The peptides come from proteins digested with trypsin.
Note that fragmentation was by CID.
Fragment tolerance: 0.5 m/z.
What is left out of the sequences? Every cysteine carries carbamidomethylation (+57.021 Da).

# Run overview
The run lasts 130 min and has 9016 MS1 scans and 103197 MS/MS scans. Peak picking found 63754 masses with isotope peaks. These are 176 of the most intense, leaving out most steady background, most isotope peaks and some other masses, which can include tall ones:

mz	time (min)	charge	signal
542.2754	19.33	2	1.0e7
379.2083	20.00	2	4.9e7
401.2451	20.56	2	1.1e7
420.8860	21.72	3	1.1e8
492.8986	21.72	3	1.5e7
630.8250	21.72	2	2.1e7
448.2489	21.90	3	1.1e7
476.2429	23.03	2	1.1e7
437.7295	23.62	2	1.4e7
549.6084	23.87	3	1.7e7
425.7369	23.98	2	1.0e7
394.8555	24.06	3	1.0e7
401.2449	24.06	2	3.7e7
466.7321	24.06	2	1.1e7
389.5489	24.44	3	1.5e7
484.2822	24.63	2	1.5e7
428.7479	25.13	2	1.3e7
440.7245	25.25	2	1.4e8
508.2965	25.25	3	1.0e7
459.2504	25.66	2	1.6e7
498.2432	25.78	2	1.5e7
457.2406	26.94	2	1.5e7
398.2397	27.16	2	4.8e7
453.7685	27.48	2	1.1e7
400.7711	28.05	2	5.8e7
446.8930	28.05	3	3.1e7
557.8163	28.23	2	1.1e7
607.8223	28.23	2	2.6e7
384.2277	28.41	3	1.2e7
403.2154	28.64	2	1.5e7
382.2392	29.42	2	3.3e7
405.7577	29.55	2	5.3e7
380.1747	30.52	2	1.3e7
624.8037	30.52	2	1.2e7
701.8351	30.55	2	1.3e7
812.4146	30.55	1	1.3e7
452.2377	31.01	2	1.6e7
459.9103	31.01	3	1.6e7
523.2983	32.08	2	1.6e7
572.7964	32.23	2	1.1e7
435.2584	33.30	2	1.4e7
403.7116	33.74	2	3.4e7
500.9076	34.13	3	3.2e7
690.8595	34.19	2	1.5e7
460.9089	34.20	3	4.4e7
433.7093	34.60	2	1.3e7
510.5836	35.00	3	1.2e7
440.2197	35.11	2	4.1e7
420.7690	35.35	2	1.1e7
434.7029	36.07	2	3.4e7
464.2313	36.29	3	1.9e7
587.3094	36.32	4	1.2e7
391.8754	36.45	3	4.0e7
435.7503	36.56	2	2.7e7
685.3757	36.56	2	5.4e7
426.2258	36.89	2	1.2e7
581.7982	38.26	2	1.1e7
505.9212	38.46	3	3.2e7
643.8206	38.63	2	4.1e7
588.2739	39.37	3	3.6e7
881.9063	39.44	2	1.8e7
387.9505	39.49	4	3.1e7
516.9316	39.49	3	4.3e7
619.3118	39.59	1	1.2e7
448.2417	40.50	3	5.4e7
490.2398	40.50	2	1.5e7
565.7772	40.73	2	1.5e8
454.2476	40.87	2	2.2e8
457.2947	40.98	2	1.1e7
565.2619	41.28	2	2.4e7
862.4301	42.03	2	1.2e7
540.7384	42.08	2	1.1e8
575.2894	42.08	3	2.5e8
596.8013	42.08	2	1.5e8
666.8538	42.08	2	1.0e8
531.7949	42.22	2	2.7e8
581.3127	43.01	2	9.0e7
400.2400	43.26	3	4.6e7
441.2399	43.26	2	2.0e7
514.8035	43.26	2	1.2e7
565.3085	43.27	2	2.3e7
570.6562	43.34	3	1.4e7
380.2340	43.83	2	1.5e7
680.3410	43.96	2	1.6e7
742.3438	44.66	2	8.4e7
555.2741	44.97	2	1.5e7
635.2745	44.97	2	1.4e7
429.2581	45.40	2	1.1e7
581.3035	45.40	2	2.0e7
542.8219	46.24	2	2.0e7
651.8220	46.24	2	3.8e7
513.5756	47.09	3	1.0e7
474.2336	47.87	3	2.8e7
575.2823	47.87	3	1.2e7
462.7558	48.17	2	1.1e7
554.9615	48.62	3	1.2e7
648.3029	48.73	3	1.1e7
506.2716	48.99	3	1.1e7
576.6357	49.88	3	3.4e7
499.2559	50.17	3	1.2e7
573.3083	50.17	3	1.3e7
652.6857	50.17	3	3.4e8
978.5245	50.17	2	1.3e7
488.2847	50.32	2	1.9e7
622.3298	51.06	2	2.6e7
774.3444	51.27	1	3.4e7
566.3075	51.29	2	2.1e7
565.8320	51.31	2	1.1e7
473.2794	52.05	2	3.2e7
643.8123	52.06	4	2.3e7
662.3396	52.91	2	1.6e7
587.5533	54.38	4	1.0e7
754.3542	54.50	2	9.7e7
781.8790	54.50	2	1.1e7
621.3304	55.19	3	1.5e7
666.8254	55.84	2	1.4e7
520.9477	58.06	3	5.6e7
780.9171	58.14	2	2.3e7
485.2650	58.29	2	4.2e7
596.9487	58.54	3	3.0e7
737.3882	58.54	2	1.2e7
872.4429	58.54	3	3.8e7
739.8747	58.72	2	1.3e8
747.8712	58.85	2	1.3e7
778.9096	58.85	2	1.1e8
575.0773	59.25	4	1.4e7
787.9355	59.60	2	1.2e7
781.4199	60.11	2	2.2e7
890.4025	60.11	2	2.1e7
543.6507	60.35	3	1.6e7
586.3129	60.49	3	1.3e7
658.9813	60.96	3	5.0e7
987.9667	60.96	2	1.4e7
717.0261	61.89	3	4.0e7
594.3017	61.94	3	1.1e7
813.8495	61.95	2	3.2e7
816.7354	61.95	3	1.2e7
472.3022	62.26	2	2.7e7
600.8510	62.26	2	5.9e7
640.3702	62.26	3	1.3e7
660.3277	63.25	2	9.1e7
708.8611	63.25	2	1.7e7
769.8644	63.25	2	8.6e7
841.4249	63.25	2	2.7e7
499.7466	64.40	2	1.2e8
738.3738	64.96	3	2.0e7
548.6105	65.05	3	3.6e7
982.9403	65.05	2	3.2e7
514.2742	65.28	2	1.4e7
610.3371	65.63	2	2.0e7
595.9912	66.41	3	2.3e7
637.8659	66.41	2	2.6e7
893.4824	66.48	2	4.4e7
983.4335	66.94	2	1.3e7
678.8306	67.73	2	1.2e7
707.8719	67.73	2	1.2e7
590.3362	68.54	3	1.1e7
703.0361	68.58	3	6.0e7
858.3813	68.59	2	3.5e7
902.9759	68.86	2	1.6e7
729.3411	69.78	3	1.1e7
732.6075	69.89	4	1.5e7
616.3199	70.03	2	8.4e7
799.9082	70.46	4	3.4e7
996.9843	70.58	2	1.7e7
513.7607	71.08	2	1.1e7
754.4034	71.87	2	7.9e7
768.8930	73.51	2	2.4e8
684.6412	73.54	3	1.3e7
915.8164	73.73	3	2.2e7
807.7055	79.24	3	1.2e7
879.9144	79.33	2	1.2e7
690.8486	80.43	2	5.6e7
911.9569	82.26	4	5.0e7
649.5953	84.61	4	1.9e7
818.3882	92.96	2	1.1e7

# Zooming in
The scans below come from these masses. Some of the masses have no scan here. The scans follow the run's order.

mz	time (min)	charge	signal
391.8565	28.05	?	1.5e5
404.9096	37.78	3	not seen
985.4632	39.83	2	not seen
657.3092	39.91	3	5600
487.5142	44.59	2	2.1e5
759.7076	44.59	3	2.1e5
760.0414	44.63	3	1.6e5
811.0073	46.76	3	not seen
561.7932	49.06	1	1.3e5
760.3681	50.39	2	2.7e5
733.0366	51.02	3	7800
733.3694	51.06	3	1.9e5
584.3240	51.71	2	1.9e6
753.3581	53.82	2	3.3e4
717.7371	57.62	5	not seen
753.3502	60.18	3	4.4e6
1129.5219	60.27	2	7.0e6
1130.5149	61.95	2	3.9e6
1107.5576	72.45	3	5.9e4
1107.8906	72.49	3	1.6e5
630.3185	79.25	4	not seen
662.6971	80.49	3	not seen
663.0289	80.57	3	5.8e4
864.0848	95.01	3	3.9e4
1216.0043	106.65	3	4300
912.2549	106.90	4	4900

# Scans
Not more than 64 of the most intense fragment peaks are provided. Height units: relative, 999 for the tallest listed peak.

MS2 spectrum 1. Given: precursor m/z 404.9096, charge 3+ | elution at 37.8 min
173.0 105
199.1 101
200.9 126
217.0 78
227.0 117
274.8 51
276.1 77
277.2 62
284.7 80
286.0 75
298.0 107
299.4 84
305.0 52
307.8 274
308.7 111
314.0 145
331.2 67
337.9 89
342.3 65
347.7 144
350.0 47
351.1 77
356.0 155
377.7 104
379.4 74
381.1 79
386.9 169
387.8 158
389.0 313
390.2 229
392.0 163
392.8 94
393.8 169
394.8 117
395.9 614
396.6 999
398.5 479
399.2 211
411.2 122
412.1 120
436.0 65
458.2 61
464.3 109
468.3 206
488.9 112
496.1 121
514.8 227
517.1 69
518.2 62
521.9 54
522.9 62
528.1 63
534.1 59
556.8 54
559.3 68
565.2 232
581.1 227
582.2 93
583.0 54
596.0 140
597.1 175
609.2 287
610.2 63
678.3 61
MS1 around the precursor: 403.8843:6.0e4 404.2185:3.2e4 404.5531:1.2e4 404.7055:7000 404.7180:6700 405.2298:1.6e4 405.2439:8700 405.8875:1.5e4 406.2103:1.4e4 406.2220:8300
Labelled peaks:
- a2, 173.0
- b2, 200.9
- b3, 298.0
- b4-H2O, 351.1
- y6^2, 386.9
- y3, 389.0
- parent-H2O^3, 398.5
Interpretation: LSPAARNILEK isolated at M+1
Confidence: high

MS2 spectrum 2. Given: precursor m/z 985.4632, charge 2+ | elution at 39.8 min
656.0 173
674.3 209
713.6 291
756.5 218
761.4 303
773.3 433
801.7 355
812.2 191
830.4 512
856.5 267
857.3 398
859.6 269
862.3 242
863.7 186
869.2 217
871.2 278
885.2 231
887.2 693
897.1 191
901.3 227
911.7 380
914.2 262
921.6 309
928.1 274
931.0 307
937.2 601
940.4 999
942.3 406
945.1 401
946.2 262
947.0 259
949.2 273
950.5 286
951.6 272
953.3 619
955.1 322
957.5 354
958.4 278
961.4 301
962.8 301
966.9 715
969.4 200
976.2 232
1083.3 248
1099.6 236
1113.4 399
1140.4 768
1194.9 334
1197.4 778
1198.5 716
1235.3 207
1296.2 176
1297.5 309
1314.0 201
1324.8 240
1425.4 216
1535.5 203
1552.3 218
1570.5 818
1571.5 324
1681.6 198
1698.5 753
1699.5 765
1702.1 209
Labelled peaks:
- b6-H2O, 656.0
- b6, 674.3
- y14^2 or y6, 713.6
- b7, 773.3
- b8-H2O, 812.2
- b8, 830.4
- y8, 857.3
- b9-H2O, 869.2
- b9, 887.2
- y9-NH3, 969.4
- parent-H2O^2, 976.2
- y10, 1083.3
- b11, 1113.4
- y11, 1140.4
- y12, 1197.4
- y12 isotope, 1198.5
- y14, 1425.4
- b16, 1570.5
- b16 isotope, 1571.5
- b17-NH3, 1681.6
- b17, 1698.5
- b17 isotope, 1699.5
Interpretation: ASEQEEVGGPEGSEALQPR
Confidence: very high

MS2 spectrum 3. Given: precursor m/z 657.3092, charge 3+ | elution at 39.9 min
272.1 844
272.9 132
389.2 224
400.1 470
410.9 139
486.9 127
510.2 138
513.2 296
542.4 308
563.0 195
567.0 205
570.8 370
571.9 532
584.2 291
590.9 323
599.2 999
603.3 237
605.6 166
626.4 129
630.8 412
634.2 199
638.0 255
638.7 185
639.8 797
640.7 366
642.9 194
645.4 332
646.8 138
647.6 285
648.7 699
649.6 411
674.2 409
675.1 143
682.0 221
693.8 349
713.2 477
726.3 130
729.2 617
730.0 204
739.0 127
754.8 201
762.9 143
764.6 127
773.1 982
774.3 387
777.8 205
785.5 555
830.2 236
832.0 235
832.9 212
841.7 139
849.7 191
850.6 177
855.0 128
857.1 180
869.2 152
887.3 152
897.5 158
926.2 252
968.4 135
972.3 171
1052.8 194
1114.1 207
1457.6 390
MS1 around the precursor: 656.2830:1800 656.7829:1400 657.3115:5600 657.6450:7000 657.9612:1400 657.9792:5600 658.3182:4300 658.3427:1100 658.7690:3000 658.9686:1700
Same neutral mass as scan 2, in a different charge state and at about the same time. The peaks in common include scan 2's b6, b7, b8 and b9.
Labelled peaks:
- y2, 272.1
- y3, 400.1
- y4, 513.2
- y10^2, 542.4
- y11^2, 570.8
- y5, 584.2
- y12^2, 599.2
- y13^2, 648.7
- b6, 674.2
- b6 isotope, 675.1
- b14^2, 693.8
- y14^2 or y6, 713.2
- b15^2, 729.2
- b7, 773.1
- b7 isotope, 774.3
- y15^2, 777.8
- b16^2, 785.5
- b8, 830.2
- y16^2, 841.7
- b17^2, 849.7
- b9-H2O, 869.2
- b9, 887.3
- y17-H2O^2, 897.5
- y9-H2O, 968.4
- b15, 1457.6
Interpretation: ASEQEEVGGPEGSEALQPR
Confidence: very high

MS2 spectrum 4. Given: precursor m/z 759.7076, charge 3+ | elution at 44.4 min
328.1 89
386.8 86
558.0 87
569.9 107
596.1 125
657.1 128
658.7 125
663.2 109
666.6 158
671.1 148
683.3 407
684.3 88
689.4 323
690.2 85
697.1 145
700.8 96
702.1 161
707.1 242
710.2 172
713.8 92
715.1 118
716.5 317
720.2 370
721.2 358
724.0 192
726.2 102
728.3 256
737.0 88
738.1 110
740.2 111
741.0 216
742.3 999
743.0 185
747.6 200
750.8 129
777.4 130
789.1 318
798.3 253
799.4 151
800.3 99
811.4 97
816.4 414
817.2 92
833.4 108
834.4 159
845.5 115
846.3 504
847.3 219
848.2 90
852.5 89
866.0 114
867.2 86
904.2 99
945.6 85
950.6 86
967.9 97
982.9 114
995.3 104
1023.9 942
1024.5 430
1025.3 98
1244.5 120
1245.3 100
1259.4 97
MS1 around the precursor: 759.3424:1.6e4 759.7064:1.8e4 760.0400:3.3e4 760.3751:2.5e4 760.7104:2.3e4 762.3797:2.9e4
Labelled peaks:
- b13^2, 666.6
- y6, 683.3
- y6 isotope, 684.3
- y12^2 or b14^2, 716.5
- y20^3, 726.2
- b15^2, 798.3
- y14^2, 816.4
- y15^2, 866.0
- y18^2, 995.3
- y19^2, 1023.9
Interpretation: TEGGTTVTVKDDQVYPMNPPK
Confidence: high

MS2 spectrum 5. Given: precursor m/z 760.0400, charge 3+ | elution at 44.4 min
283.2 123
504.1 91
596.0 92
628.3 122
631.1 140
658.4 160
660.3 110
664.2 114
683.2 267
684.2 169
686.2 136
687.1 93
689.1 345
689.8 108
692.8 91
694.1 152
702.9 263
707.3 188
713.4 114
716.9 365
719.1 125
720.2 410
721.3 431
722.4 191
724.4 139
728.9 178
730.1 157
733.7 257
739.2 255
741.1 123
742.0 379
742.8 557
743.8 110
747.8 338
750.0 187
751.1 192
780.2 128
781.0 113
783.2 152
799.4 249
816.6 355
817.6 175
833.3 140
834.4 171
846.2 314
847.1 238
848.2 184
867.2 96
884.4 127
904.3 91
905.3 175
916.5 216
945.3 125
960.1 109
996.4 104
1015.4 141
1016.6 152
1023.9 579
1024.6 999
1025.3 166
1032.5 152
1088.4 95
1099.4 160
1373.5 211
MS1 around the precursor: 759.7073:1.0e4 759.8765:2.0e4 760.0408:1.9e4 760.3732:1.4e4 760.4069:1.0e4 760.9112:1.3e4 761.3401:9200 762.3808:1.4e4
Labelled peaks:
- b7-H2O, 628.3
- y18^3, 664.2
- y6, 683.2
- b14-H2O^2 or y12-H2O^2, 707.3
- y14^2, 816.6
- y7 or b9, 846.2
- y16^2, 916.5
- y8, 945.3
- b18-H2O^2, 960.1
- y19^2, 1023.9
- y20^2, 1088.4
Interpretation: TEGGTTVTVKDDQVYPMNPPK isolated at M+1
Confidence: high

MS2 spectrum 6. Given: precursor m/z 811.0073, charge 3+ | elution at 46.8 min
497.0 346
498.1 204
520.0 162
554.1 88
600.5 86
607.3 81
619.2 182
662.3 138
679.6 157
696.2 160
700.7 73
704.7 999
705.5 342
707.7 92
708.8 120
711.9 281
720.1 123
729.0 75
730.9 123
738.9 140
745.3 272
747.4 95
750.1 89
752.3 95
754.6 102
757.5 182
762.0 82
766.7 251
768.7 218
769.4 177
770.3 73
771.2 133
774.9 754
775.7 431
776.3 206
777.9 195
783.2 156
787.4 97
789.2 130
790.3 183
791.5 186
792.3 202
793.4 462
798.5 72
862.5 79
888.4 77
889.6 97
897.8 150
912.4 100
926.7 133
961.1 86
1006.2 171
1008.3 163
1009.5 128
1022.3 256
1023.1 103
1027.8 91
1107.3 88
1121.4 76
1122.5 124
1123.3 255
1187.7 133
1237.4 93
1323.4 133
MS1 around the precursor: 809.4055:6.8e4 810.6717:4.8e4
Labelled peaks:
- y4, 520.0
- y5, 607.3
- b12^2, 662.3
- y13^2, 704.7
- b13^2, 711.9
- y14^2, 768.7
- y16-H2O^2, 888.4
- y16^2, 897.8
- b17^2, 912.4
- y18^2, 1006.2
- y9, 1008.3
- b9, 1022.3
- y10, 1107.3
- b12, 1323.4
Interpretation: GSFQCGPCQPGFVGDQTSGCQR isolated at M+1
Confidence: low

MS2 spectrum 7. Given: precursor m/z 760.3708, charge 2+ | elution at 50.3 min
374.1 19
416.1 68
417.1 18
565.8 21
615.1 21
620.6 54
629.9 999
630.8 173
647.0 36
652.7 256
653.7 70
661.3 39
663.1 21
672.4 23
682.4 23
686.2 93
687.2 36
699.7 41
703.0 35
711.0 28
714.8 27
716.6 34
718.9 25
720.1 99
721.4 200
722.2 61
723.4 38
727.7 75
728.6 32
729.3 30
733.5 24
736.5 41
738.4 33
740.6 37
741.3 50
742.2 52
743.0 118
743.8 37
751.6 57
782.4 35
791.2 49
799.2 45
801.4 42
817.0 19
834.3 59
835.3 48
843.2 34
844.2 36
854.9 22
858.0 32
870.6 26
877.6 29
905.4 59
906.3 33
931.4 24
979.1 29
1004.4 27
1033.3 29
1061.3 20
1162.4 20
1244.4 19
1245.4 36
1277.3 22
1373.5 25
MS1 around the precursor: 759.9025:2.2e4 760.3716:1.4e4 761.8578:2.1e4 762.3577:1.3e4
Labelled peaks:
- b5, 615.1
- b6, 686.2
- b6 isotope, 687.2
- y6, 721.4
- y7, 834.3
- y8, 905.4
- y8 isotope, 906.3
- y10, 1162.4
- b11, 1244.4
- b12, 1373.5
Interpretation: IEDEQALGM(ox)QLQ(deam)K
Confidence: low
Next best: IEDEQALGM(ox)Q(deam)LQK (very low)
Positional isomers that this scan does not fully resolve.

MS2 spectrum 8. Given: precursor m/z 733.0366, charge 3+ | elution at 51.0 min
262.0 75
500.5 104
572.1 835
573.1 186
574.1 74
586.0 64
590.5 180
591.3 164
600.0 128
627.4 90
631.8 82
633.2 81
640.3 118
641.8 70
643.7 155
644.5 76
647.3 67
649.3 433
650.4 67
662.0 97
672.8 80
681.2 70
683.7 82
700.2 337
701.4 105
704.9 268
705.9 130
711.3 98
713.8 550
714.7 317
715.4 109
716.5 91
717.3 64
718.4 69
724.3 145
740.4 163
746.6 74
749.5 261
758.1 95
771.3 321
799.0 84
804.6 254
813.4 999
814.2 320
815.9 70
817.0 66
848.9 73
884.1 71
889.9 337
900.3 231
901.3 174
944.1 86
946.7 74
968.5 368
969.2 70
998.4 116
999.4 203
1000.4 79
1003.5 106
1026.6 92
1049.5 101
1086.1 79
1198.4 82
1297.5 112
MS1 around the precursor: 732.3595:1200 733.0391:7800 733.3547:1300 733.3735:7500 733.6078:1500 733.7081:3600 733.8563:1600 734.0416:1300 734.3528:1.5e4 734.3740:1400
Labelled peaks:
- y2, 262.0
- y5, 572.1
- b12^2 or y11^2, 600.0
- b13-H2O^2, 640.3
- b13^2, 649.3
- y6, 700.2
- y6 isotope, 701.4
- b14-H2O^2, 704.9
- b14^2, 713.8
- b15-H2O^2, 740.4
- b15^2, 749.5
- y7, 771.3
- b16^2, 813.4
- y8, 900.3
- b19^2, 968.5
- b10, 998.4
- y9, 999.4
- y9 isotope, 1000.4
- b12, 1198.4
- b13, 1297.5
Interpretation: SSLATMAHAQSLVEAQPNVDK
Confidence: very high

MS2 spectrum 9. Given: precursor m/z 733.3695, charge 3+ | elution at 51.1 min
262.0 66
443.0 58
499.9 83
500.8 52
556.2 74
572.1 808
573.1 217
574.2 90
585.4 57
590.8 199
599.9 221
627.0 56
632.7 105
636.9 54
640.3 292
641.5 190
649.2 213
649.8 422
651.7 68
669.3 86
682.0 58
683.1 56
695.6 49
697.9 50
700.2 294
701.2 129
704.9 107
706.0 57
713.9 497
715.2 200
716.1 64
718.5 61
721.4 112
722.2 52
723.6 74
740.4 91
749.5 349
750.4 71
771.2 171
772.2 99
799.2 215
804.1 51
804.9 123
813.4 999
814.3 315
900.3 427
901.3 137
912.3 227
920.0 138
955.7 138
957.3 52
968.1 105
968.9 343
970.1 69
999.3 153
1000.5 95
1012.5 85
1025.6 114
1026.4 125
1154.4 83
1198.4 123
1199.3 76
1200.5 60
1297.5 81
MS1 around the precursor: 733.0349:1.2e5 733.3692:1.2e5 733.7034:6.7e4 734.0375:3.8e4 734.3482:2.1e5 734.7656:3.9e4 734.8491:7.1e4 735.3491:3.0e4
Labelled peaks:
- y2, 262.0
- y5, 572.1
- b12-H2O^2, 590.8
- b12^2, 599.9
- b13-H2O^2, 640.3
- b13^2, 649.8
- y6, 700.2
- y6 isotope, 701.2
- b14-H2O^2, 704.9
- b14^2, 713.9
- b15-H2O^2, 740.4
- b15^2, 749.5
- y7, 771.2
- y7 isotope, 772.2
- b8, 799.2
- b16-NH3^2 or b16-H2O^2, 804.9
- b16^2, 813.4
- y8, 900.3
- y8 isotope, 901.3
- y17^2, 920.0
- y18^2, 955.7
- b19^2, 968.9
- y9, 999.3
- y9 isotope, 1000.5
- b20^2, 1026.4
- b12, 1198.4
- b13, 1297.5
Interpretation: SSLATMAHAQSLVEAQPNVDK isolated at M+1
Confidence: moderate
Next best: SSLATMAHAQSLVEAQPN(deam)VDK (very low)

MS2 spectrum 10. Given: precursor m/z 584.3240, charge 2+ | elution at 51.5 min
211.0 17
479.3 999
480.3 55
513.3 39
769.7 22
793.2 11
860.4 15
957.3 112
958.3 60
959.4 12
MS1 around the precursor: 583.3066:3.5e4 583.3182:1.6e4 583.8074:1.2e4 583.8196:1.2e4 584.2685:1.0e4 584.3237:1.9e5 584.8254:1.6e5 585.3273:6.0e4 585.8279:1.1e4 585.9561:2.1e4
Labelled peaks:
- b5-NH3, 513.3
Interpretation: FIIVGYVDNK
Confidence: low

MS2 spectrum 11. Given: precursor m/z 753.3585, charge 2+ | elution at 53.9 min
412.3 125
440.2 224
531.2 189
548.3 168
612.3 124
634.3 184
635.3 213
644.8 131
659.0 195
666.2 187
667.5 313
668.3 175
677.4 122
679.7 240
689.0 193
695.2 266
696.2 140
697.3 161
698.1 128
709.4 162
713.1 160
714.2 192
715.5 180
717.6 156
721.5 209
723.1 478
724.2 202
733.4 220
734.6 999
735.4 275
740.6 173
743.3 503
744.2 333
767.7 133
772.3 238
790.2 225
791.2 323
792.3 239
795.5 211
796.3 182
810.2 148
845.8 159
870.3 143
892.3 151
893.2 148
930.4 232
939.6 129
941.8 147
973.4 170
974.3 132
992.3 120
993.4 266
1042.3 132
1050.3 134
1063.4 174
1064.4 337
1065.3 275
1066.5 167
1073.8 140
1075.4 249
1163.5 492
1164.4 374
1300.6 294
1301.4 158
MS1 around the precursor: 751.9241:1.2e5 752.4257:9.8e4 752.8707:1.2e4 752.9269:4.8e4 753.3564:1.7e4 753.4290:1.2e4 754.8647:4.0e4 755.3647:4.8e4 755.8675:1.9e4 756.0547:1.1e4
Labelled peaks:
- y4, 531.2
- b7, 733.4
- y6, 772.3
- y8, 930.4
Interpretation: EDQAMSAIQDLQR isolated at M+1
Confidence: very low

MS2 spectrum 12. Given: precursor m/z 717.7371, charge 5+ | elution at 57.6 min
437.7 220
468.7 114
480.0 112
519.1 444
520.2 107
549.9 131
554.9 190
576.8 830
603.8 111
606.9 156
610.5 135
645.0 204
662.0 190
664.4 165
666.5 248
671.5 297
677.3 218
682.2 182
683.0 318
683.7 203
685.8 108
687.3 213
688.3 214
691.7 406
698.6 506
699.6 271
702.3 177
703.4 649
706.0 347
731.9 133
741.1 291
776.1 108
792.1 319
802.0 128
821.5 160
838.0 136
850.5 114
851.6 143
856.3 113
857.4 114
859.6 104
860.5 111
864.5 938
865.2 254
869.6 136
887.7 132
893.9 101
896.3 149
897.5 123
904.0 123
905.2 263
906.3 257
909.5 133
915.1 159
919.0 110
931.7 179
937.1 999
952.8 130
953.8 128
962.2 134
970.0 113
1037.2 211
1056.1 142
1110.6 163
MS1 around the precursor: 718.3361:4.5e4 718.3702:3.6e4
Labelled peaks: none made
Interpretation: no reliable match

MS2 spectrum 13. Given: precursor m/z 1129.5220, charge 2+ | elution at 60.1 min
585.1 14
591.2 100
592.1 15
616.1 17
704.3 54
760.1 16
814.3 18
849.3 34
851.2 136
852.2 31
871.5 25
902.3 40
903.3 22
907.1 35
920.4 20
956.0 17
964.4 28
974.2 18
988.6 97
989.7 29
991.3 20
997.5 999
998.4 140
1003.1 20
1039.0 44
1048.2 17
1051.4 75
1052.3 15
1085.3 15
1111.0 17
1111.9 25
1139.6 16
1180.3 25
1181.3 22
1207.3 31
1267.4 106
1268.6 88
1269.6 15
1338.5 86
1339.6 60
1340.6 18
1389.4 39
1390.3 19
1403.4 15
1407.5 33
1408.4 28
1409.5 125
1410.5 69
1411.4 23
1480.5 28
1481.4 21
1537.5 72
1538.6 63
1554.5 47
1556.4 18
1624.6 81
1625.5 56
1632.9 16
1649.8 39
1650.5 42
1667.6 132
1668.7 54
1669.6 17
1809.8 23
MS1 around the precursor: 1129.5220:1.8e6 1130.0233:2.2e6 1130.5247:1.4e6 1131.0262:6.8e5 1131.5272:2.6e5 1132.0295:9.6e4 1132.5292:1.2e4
Labelled peaks:
- y5, 591.2
- y5 isotope, 592.1
- b8-H2O, 760.1
- b9, 849.3
- y7, 851.2
- y7 isotope, 852.2
- b10-H2O, 902.3
- y8, 964.4
- b11-NH3, 974.2
- y20-H2O^2, 988.6
- b11, 991.3
- y20^2, 997.5
- y9, 1051.4
- y9 isotope, 1052.3
- y10, 1180.3
- y10 isotope, 1181.3
- b13, 1207.3
- y11, 1267.4
- y11 isotope, 1268.6
- y12, 1338.5
- y12 isotope, 1339.6
- b15-H2O, 1389.4
- b15-H2O isotope, 1390.3
- b15, 1407.5
- b15 isotope, 1408.4
- y13, 1409.5
- y13 isotope, 1410.5
- y14, 1480.5
- y14 isotope, 1481.4
- b16, 1554.5
- y16, 1624.6
- y16 isotope, 1625.5
- b17-H2O, 1649.8
- b17, 1667.6
- b17 isotope, 1668.7
- y18, 1809.8
Interpretation: YTPSGQSGAAASESLFISNHAY
Confidence: very high

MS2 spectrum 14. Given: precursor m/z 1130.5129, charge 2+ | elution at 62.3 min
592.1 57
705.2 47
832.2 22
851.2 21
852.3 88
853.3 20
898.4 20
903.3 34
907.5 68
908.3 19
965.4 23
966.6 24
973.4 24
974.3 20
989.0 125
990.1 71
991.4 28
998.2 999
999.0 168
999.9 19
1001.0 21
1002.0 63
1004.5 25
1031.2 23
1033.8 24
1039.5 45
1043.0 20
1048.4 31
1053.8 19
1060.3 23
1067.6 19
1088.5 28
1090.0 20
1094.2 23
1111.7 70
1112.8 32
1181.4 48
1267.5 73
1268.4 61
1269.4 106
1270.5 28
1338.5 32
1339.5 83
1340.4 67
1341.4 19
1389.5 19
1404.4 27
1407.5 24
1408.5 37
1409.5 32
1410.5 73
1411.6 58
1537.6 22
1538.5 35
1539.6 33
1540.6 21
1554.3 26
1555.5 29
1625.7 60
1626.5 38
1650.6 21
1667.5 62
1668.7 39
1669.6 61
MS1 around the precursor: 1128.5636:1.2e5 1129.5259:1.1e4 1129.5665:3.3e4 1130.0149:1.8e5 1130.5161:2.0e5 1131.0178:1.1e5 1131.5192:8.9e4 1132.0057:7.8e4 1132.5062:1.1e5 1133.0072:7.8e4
Labelled peaks:
- y5, 592.1
- y6, 705.2
- b9-NH3, 832.2
- y7, 852.3
- y7 isotope, 853.3
- b10-NH3, 903.3
- y8, 965.4
- b11-H2O, 973.4
- y20-H2O^2, 989.0
- b11, 991.4
- y20^2, 998.2
- y21^2, 1048.4
- b12-H2O, 1060.3
- y10, 1181.4
- y12, 1339.5
- y12 isotope, 1340.4
- b15-H2O, 1389.5
- b15, 1407.5
- y13, 1410.5
- y13 isotope, 1411.6
- b16-NH3, 1537.6
- y15, 1538.5
- y15 isotope, 1539.6
- y16, 1625.7
- y16 isotope, 1626.5
- b17-NH3, 1650.6
Interpretation: YTPSGQSGAAASESLFISN(deam)HAY isolated at M+1
Confidence: high

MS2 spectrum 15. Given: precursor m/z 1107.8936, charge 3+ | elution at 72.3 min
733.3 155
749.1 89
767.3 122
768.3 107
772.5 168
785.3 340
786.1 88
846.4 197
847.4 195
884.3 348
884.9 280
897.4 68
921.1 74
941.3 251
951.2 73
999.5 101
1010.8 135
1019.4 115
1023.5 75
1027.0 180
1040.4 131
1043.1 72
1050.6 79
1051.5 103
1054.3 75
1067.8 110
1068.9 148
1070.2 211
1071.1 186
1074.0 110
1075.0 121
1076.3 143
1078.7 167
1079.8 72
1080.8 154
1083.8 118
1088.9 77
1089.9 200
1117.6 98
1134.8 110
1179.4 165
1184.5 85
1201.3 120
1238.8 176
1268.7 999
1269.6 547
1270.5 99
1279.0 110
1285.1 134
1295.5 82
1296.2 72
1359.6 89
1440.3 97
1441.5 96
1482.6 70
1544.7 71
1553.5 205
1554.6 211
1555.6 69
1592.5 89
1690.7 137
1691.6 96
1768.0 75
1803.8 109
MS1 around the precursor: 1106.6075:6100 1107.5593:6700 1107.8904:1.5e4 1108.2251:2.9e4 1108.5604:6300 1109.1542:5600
Labelled peaks:
- y7, 733.3
- b8-H2O, 767.3
- b8, 785.3
- y8, 846.4
- y17^2, 884.3
- y18^2, 941.3
- y10-NH3, 999.5
- b11, 1054.3
- y11, 1117.6
- y22^2, 1184.5
- y24^2, 1268.7
- b15, 1553.5
- b15 isotope, 1554.6
- y17, 1768.0
Interpretation: PGEATETVPATEQELPQPQAETAVLPMSSALK isolated at M+1
Confidence: moderate
Next best: PGEATETVPATEQELPQPQ(deam)AETAVLPMSSALK (very low)
Deamidation and a 13C precursor both add about 1 Da.

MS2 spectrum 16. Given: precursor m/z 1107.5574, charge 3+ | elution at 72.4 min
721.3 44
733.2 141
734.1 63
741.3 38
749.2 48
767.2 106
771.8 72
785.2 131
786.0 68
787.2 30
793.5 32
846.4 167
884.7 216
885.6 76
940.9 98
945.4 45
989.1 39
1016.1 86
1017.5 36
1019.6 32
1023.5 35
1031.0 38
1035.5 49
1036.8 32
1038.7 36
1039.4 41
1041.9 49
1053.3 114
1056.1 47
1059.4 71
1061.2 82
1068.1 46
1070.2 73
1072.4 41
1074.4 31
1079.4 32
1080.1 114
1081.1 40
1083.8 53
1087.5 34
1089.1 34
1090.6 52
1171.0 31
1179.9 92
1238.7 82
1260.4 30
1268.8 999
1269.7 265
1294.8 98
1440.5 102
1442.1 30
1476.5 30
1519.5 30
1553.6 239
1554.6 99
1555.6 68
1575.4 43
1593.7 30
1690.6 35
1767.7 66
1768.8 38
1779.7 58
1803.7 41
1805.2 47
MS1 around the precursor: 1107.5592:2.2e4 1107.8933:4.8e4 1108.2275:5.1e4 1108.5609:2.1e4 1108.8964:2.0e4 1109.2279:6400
Labelled peaks:
- y7, 733.2
- y7 isotope, 734.1
- b8-H2O, 767.2
- y15^2, 771.8
- b8, 785.2
- b8 isotope, 786.0
- y8, 846.4
- y17^2, 884.7
- y18^2, 940.9
- y9, 945.4
- b23-H2O^2 or b23-NH3^2, 1179.9
- y24^2, 1268.8
- b25^2, 1294.8
- b14, 1440.5
- b15, 1553.6
- b15 isotope, 1554.6
Interpretation: PGEATETVPATEQELPQPQAETAVLPMSSALK
Confidence: high

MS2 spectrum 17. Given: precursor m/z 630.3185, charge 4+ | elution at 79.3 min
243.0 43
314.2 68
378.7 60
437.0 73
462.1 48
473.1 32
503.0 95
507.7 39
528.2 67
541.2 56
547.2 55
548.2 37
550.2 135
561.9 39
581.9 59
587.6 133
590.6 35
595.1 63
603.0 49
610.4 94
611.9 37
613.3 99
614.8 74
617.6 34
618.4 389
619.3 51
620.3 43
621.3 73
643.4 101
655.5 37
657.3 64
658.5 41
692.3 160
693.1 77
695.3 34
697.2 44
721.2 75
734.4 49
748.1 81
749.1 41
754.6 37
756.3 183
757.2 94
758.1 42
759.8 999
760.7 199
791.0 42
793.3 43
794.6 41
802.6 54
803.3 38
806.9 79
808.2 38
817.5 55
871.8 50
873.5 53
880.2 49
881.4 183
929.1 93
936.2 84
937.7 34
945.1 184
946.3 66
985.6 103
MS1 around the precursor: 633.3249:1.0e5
Labelled peaks:
- y5, 587.6
- b6-H2O, 613.3
- y14-H2O^2, 748.1
Interpretation: NDGGMRENMATLMVLEPAVIVEK isolated at M+1
Confidence: very low

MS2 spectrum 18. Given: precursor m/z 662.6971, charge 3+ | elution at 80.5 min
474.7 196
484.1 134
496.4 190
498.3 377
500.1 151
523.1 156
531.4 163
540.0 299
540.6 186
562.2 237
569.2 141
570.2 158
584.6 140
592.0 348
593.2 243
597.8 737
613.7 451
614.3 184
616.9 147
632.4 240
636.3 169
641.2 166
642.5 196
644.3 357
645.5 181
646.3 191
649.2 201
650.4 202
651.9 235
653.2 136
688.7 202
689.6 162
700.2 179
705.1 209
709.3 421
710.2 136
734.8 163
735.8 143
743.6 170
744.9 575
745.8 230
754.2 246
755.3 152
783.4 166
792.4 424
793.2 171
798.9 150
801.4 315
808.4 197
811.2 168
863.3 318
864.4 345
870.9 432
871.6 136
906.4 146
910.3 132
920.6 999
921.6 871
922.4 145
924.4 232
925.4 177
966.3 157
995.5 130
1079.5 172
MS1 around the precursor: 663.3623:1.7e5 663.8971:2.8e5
Labelled peaks:
- b11^2, 498.3
- b12^2, 562.2
- b6, 570.2
- y5, 592.0
- b13^2, 597.8
- y12^2, 616.9
- b7 or b14^2, 641.2
- y6, 705.1
- y14^2, 709.3
- b8, 754.2
- y7, 792.4
- y7 isotope, 793.2
- b9, 811.2
- y8, 863.3
- b18^2, 870.9
- b19^2, 920.6
- b10, 924.4
- b11, 995.5
Interpretation: IGIASQALGIAQASLDCAVK
Confidence: very high

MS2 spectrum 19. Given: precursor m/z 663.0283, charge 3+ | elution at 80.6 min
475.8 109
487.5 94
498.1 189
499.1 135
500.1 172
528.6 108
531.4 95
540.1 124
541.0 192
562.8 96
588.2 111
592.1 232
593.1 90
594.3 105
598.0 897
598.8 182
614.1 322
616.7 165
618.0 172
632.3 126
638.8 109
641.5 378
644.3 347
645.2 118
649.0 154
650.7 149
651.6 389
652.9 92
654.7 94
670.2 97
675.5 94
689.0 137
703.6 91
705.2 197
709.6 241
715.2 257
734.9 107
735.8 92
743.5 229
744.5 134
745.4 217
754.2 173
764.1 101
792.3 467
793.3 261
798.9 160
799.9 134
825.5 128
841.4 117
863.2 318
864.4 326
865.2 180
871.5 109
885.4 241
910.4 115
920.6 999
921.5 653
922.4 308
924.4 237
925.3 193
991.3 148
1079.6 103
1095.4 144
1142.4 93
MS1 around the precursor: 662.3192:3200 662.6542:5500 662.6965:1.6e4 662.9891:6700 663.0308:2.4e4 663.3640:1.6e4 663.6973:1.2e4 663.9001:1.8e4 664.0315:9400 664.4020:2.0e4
Labelled peaks:
- b11^2, 498.1
- y11^2, 588.2
- y5, 592.1
- y5 isotope, 593.1
- b13^2, 598.0
- y12^2, 616.7
- b14^2, 641.5
- y6, 705.2
- b8, 754.2
- y7, 792.3
- y8, 863.2
- b19^2, 920.6
- b10, 924.4
- y9, 991.3
Interpretation: IGIASQALGIAQASLDCAVK isolated at M+1
Confidence: moderate

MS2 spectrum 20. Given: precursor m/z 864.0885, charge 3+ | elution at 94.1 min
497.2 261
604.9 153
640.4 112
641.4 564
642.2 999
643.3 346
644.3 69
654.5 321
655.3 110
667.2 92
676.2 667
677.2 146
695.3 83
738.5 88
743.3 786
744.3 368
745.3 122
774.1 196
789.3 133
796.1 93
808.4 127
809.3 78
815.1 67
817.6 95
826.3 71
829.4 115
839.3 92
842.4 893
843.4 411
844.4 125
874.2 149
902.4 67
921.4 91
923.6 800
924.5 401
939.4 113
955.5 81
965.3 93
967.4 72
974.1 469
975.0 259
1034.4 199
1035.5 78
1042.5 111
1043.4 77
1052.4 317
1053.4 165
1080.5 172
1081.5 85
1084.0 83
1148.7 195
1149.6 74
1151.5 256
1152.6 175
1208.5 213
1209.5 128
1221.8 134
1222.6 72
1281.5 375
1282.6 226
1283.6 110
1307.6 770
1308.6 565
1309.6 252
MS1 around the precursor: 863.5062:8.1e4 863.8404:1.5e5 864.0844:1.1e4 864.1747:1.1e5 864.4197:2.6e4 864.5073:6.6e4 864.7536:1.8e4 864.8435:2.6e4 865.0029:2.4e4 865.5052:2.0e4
Labelled peaks:
- b10^2, 604.9
- y11^2, 642.2
- b11^2, 654.5
- y7, 789.3
- y9, 1080.5
- y9 isotope, 1081.5
- b9, 1151.5
- b9 isotope, 1152.6
- b10, 1208.5
- b10 isotope, 1209.5
- y21^2 or b21^2, 1221.8
- b11, 1307.6
- b11 isotope, 1308.6
Interpretation: FHKQHGRYPGVSN(deam)YQVEEDIGK isolated at M+1
Confidence: very low
Next best: FHKQHGRYPGVSNYQVEEDIGK isolated at M+2 (very low)
Deamidation and a 13C precursor both add about 1 Da.

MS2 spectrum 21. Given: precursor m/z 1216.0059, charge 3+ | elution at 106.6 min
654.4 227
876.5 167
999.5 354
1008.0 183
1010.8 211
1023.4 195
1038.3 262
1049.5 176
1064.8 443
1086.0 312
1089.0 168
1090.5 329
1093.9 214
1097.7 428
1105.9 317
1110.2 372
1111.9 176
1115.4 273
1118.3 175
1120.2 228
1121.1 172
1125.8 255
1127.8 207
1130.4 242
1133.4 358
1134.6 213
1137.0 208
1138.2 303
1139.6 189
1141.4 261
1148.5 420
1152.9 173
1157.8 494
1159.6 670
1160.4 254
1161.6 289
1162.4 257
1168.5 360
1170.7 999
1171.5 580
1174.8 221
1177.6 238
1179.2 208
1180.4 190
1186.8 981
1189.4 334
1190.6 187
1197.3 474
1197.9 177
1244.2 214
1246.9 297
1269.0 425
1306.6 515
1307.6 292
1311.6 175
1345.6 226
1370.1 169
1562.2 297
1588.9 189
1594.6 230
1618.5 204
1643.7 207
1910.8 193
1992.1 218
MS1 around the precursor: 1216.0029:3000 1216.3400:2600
Labelled peaks:
- y9, 999.5
- b22^2, 1086.0
- y20^2, 1105.9
- a13 or y33^3, 1139.6
- b24-H2O^2, 1161.6
- b24^2, 1170.7
- y24^2, 1269.0
- y12, 1306.6
- y12 isotope, 1307.6
- y30^2 or b32^2, 1594.6
- b33^2, 1643.7
Interpretation: AGTATGRIVAVIGAVVDVQFDEGLPPILNALEVQGR
Confidence: low

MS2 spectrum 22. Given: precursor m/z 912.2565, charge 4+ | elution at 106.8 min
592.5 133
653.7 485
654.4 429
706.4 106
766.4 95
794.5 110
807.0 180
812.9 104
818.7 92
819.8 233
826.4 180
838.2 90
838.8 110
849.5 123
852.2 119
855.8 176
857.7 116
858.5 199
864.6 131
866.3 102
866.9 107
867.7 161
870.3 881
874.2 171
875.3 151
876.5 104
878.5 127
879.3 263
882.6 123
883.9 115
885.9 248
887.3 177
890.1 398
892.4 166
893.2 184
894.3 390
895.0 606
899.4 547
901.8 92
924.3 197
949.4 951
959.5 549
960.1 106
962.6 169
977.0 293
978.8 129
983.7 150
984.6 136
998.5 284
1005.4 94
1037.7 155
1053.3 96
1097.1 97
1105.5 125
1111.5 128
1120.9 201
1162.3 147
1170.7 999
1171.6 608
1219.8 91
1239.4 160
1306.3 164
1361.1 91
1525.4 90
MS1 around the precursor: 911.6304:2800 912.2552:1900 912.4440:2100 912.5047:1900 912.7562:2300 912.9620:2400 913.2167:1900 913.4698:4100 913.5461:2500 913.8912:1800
Labelled peaks:
- y12^2, 653.7
- b18^2, 826.4
- b19^2, 890.1
- y18^2, 998.5
- b24^2, 1170.7
Interpretation: AGTATGRIVAVIGAVVDVQFDEGLPPILNALEVQGR
Confidence: low

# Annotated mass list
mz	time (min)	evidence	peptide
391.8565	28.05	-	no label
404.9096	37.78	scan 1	LSPAARNILEK isolated at M+1
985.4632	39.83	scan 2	ASEQEEVGGPEGSEALQPR
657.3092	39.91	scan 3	ASEQEEVGGPEGSEALQPR
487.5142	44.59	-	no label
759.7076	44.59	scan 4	TEGGTTVTVKDDQVYPMNPPK
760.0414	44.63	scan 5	TEGGTTVTVKDDQVYPMNPPK isolated at M+1
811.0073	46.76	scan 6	GSFQCGPCQPGFVGDQTSGCQR isolated at M+1 (uncertain)
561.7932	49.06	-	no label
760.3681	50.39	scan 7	IEDEQALGM(ox)QLQ(deam)K (site uncertain)
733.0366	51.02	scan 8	SSLATMAHAQSLVEAQPNVDK
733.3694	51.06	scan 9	SSLATMAHAQSLVEAQPNVDK isolated at M+1 (modification uncertain)
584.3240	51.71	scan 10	FIIVGYVDNK (uncertain)
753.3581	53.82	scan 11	EDQAMSAIQDLQR isolated at M+1 (only a guess)
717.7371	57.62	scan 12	no label
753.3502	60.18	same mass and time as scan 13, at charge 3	YTPSGQSGAAASESLFISNHAY
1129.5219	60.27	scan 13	YTPSGQSGAAASESLFISNHAY
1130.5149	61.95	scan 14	YTPSGQSGAAASESLFISN(deam)HAY isolated at M+1
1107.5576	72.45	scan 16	PGEATETVPATEQELPQPQAETAVLPMSSALK
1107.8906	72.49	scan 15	PGEATETVPATEQELPQPQAETAVLPMSSALK isolated at M+1 (uncertain)
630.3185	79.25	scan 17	NDGGMRENMATLMVLEPAVIVEK isolated at M+1 (only a guess)
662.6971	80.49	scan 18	IGIASQALGIAQASLDCAVK
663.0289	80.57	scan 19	IGIASQALGIAQASLDCAVK isolated at M+1 (uncertain)
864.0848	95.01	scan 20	FHKQHGRYPGVSN(deam)YQVEEDIGK isolated at M+1 (only a guess)
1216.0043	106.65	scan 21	AGTATGRIVAVIGAVVDVQFDEGLPPILNALEVQGR (uncertain)
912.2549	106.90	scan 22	AGTATGRIVAVIGAVVDVQFDEGLPPILNALEVQGR (uncertain)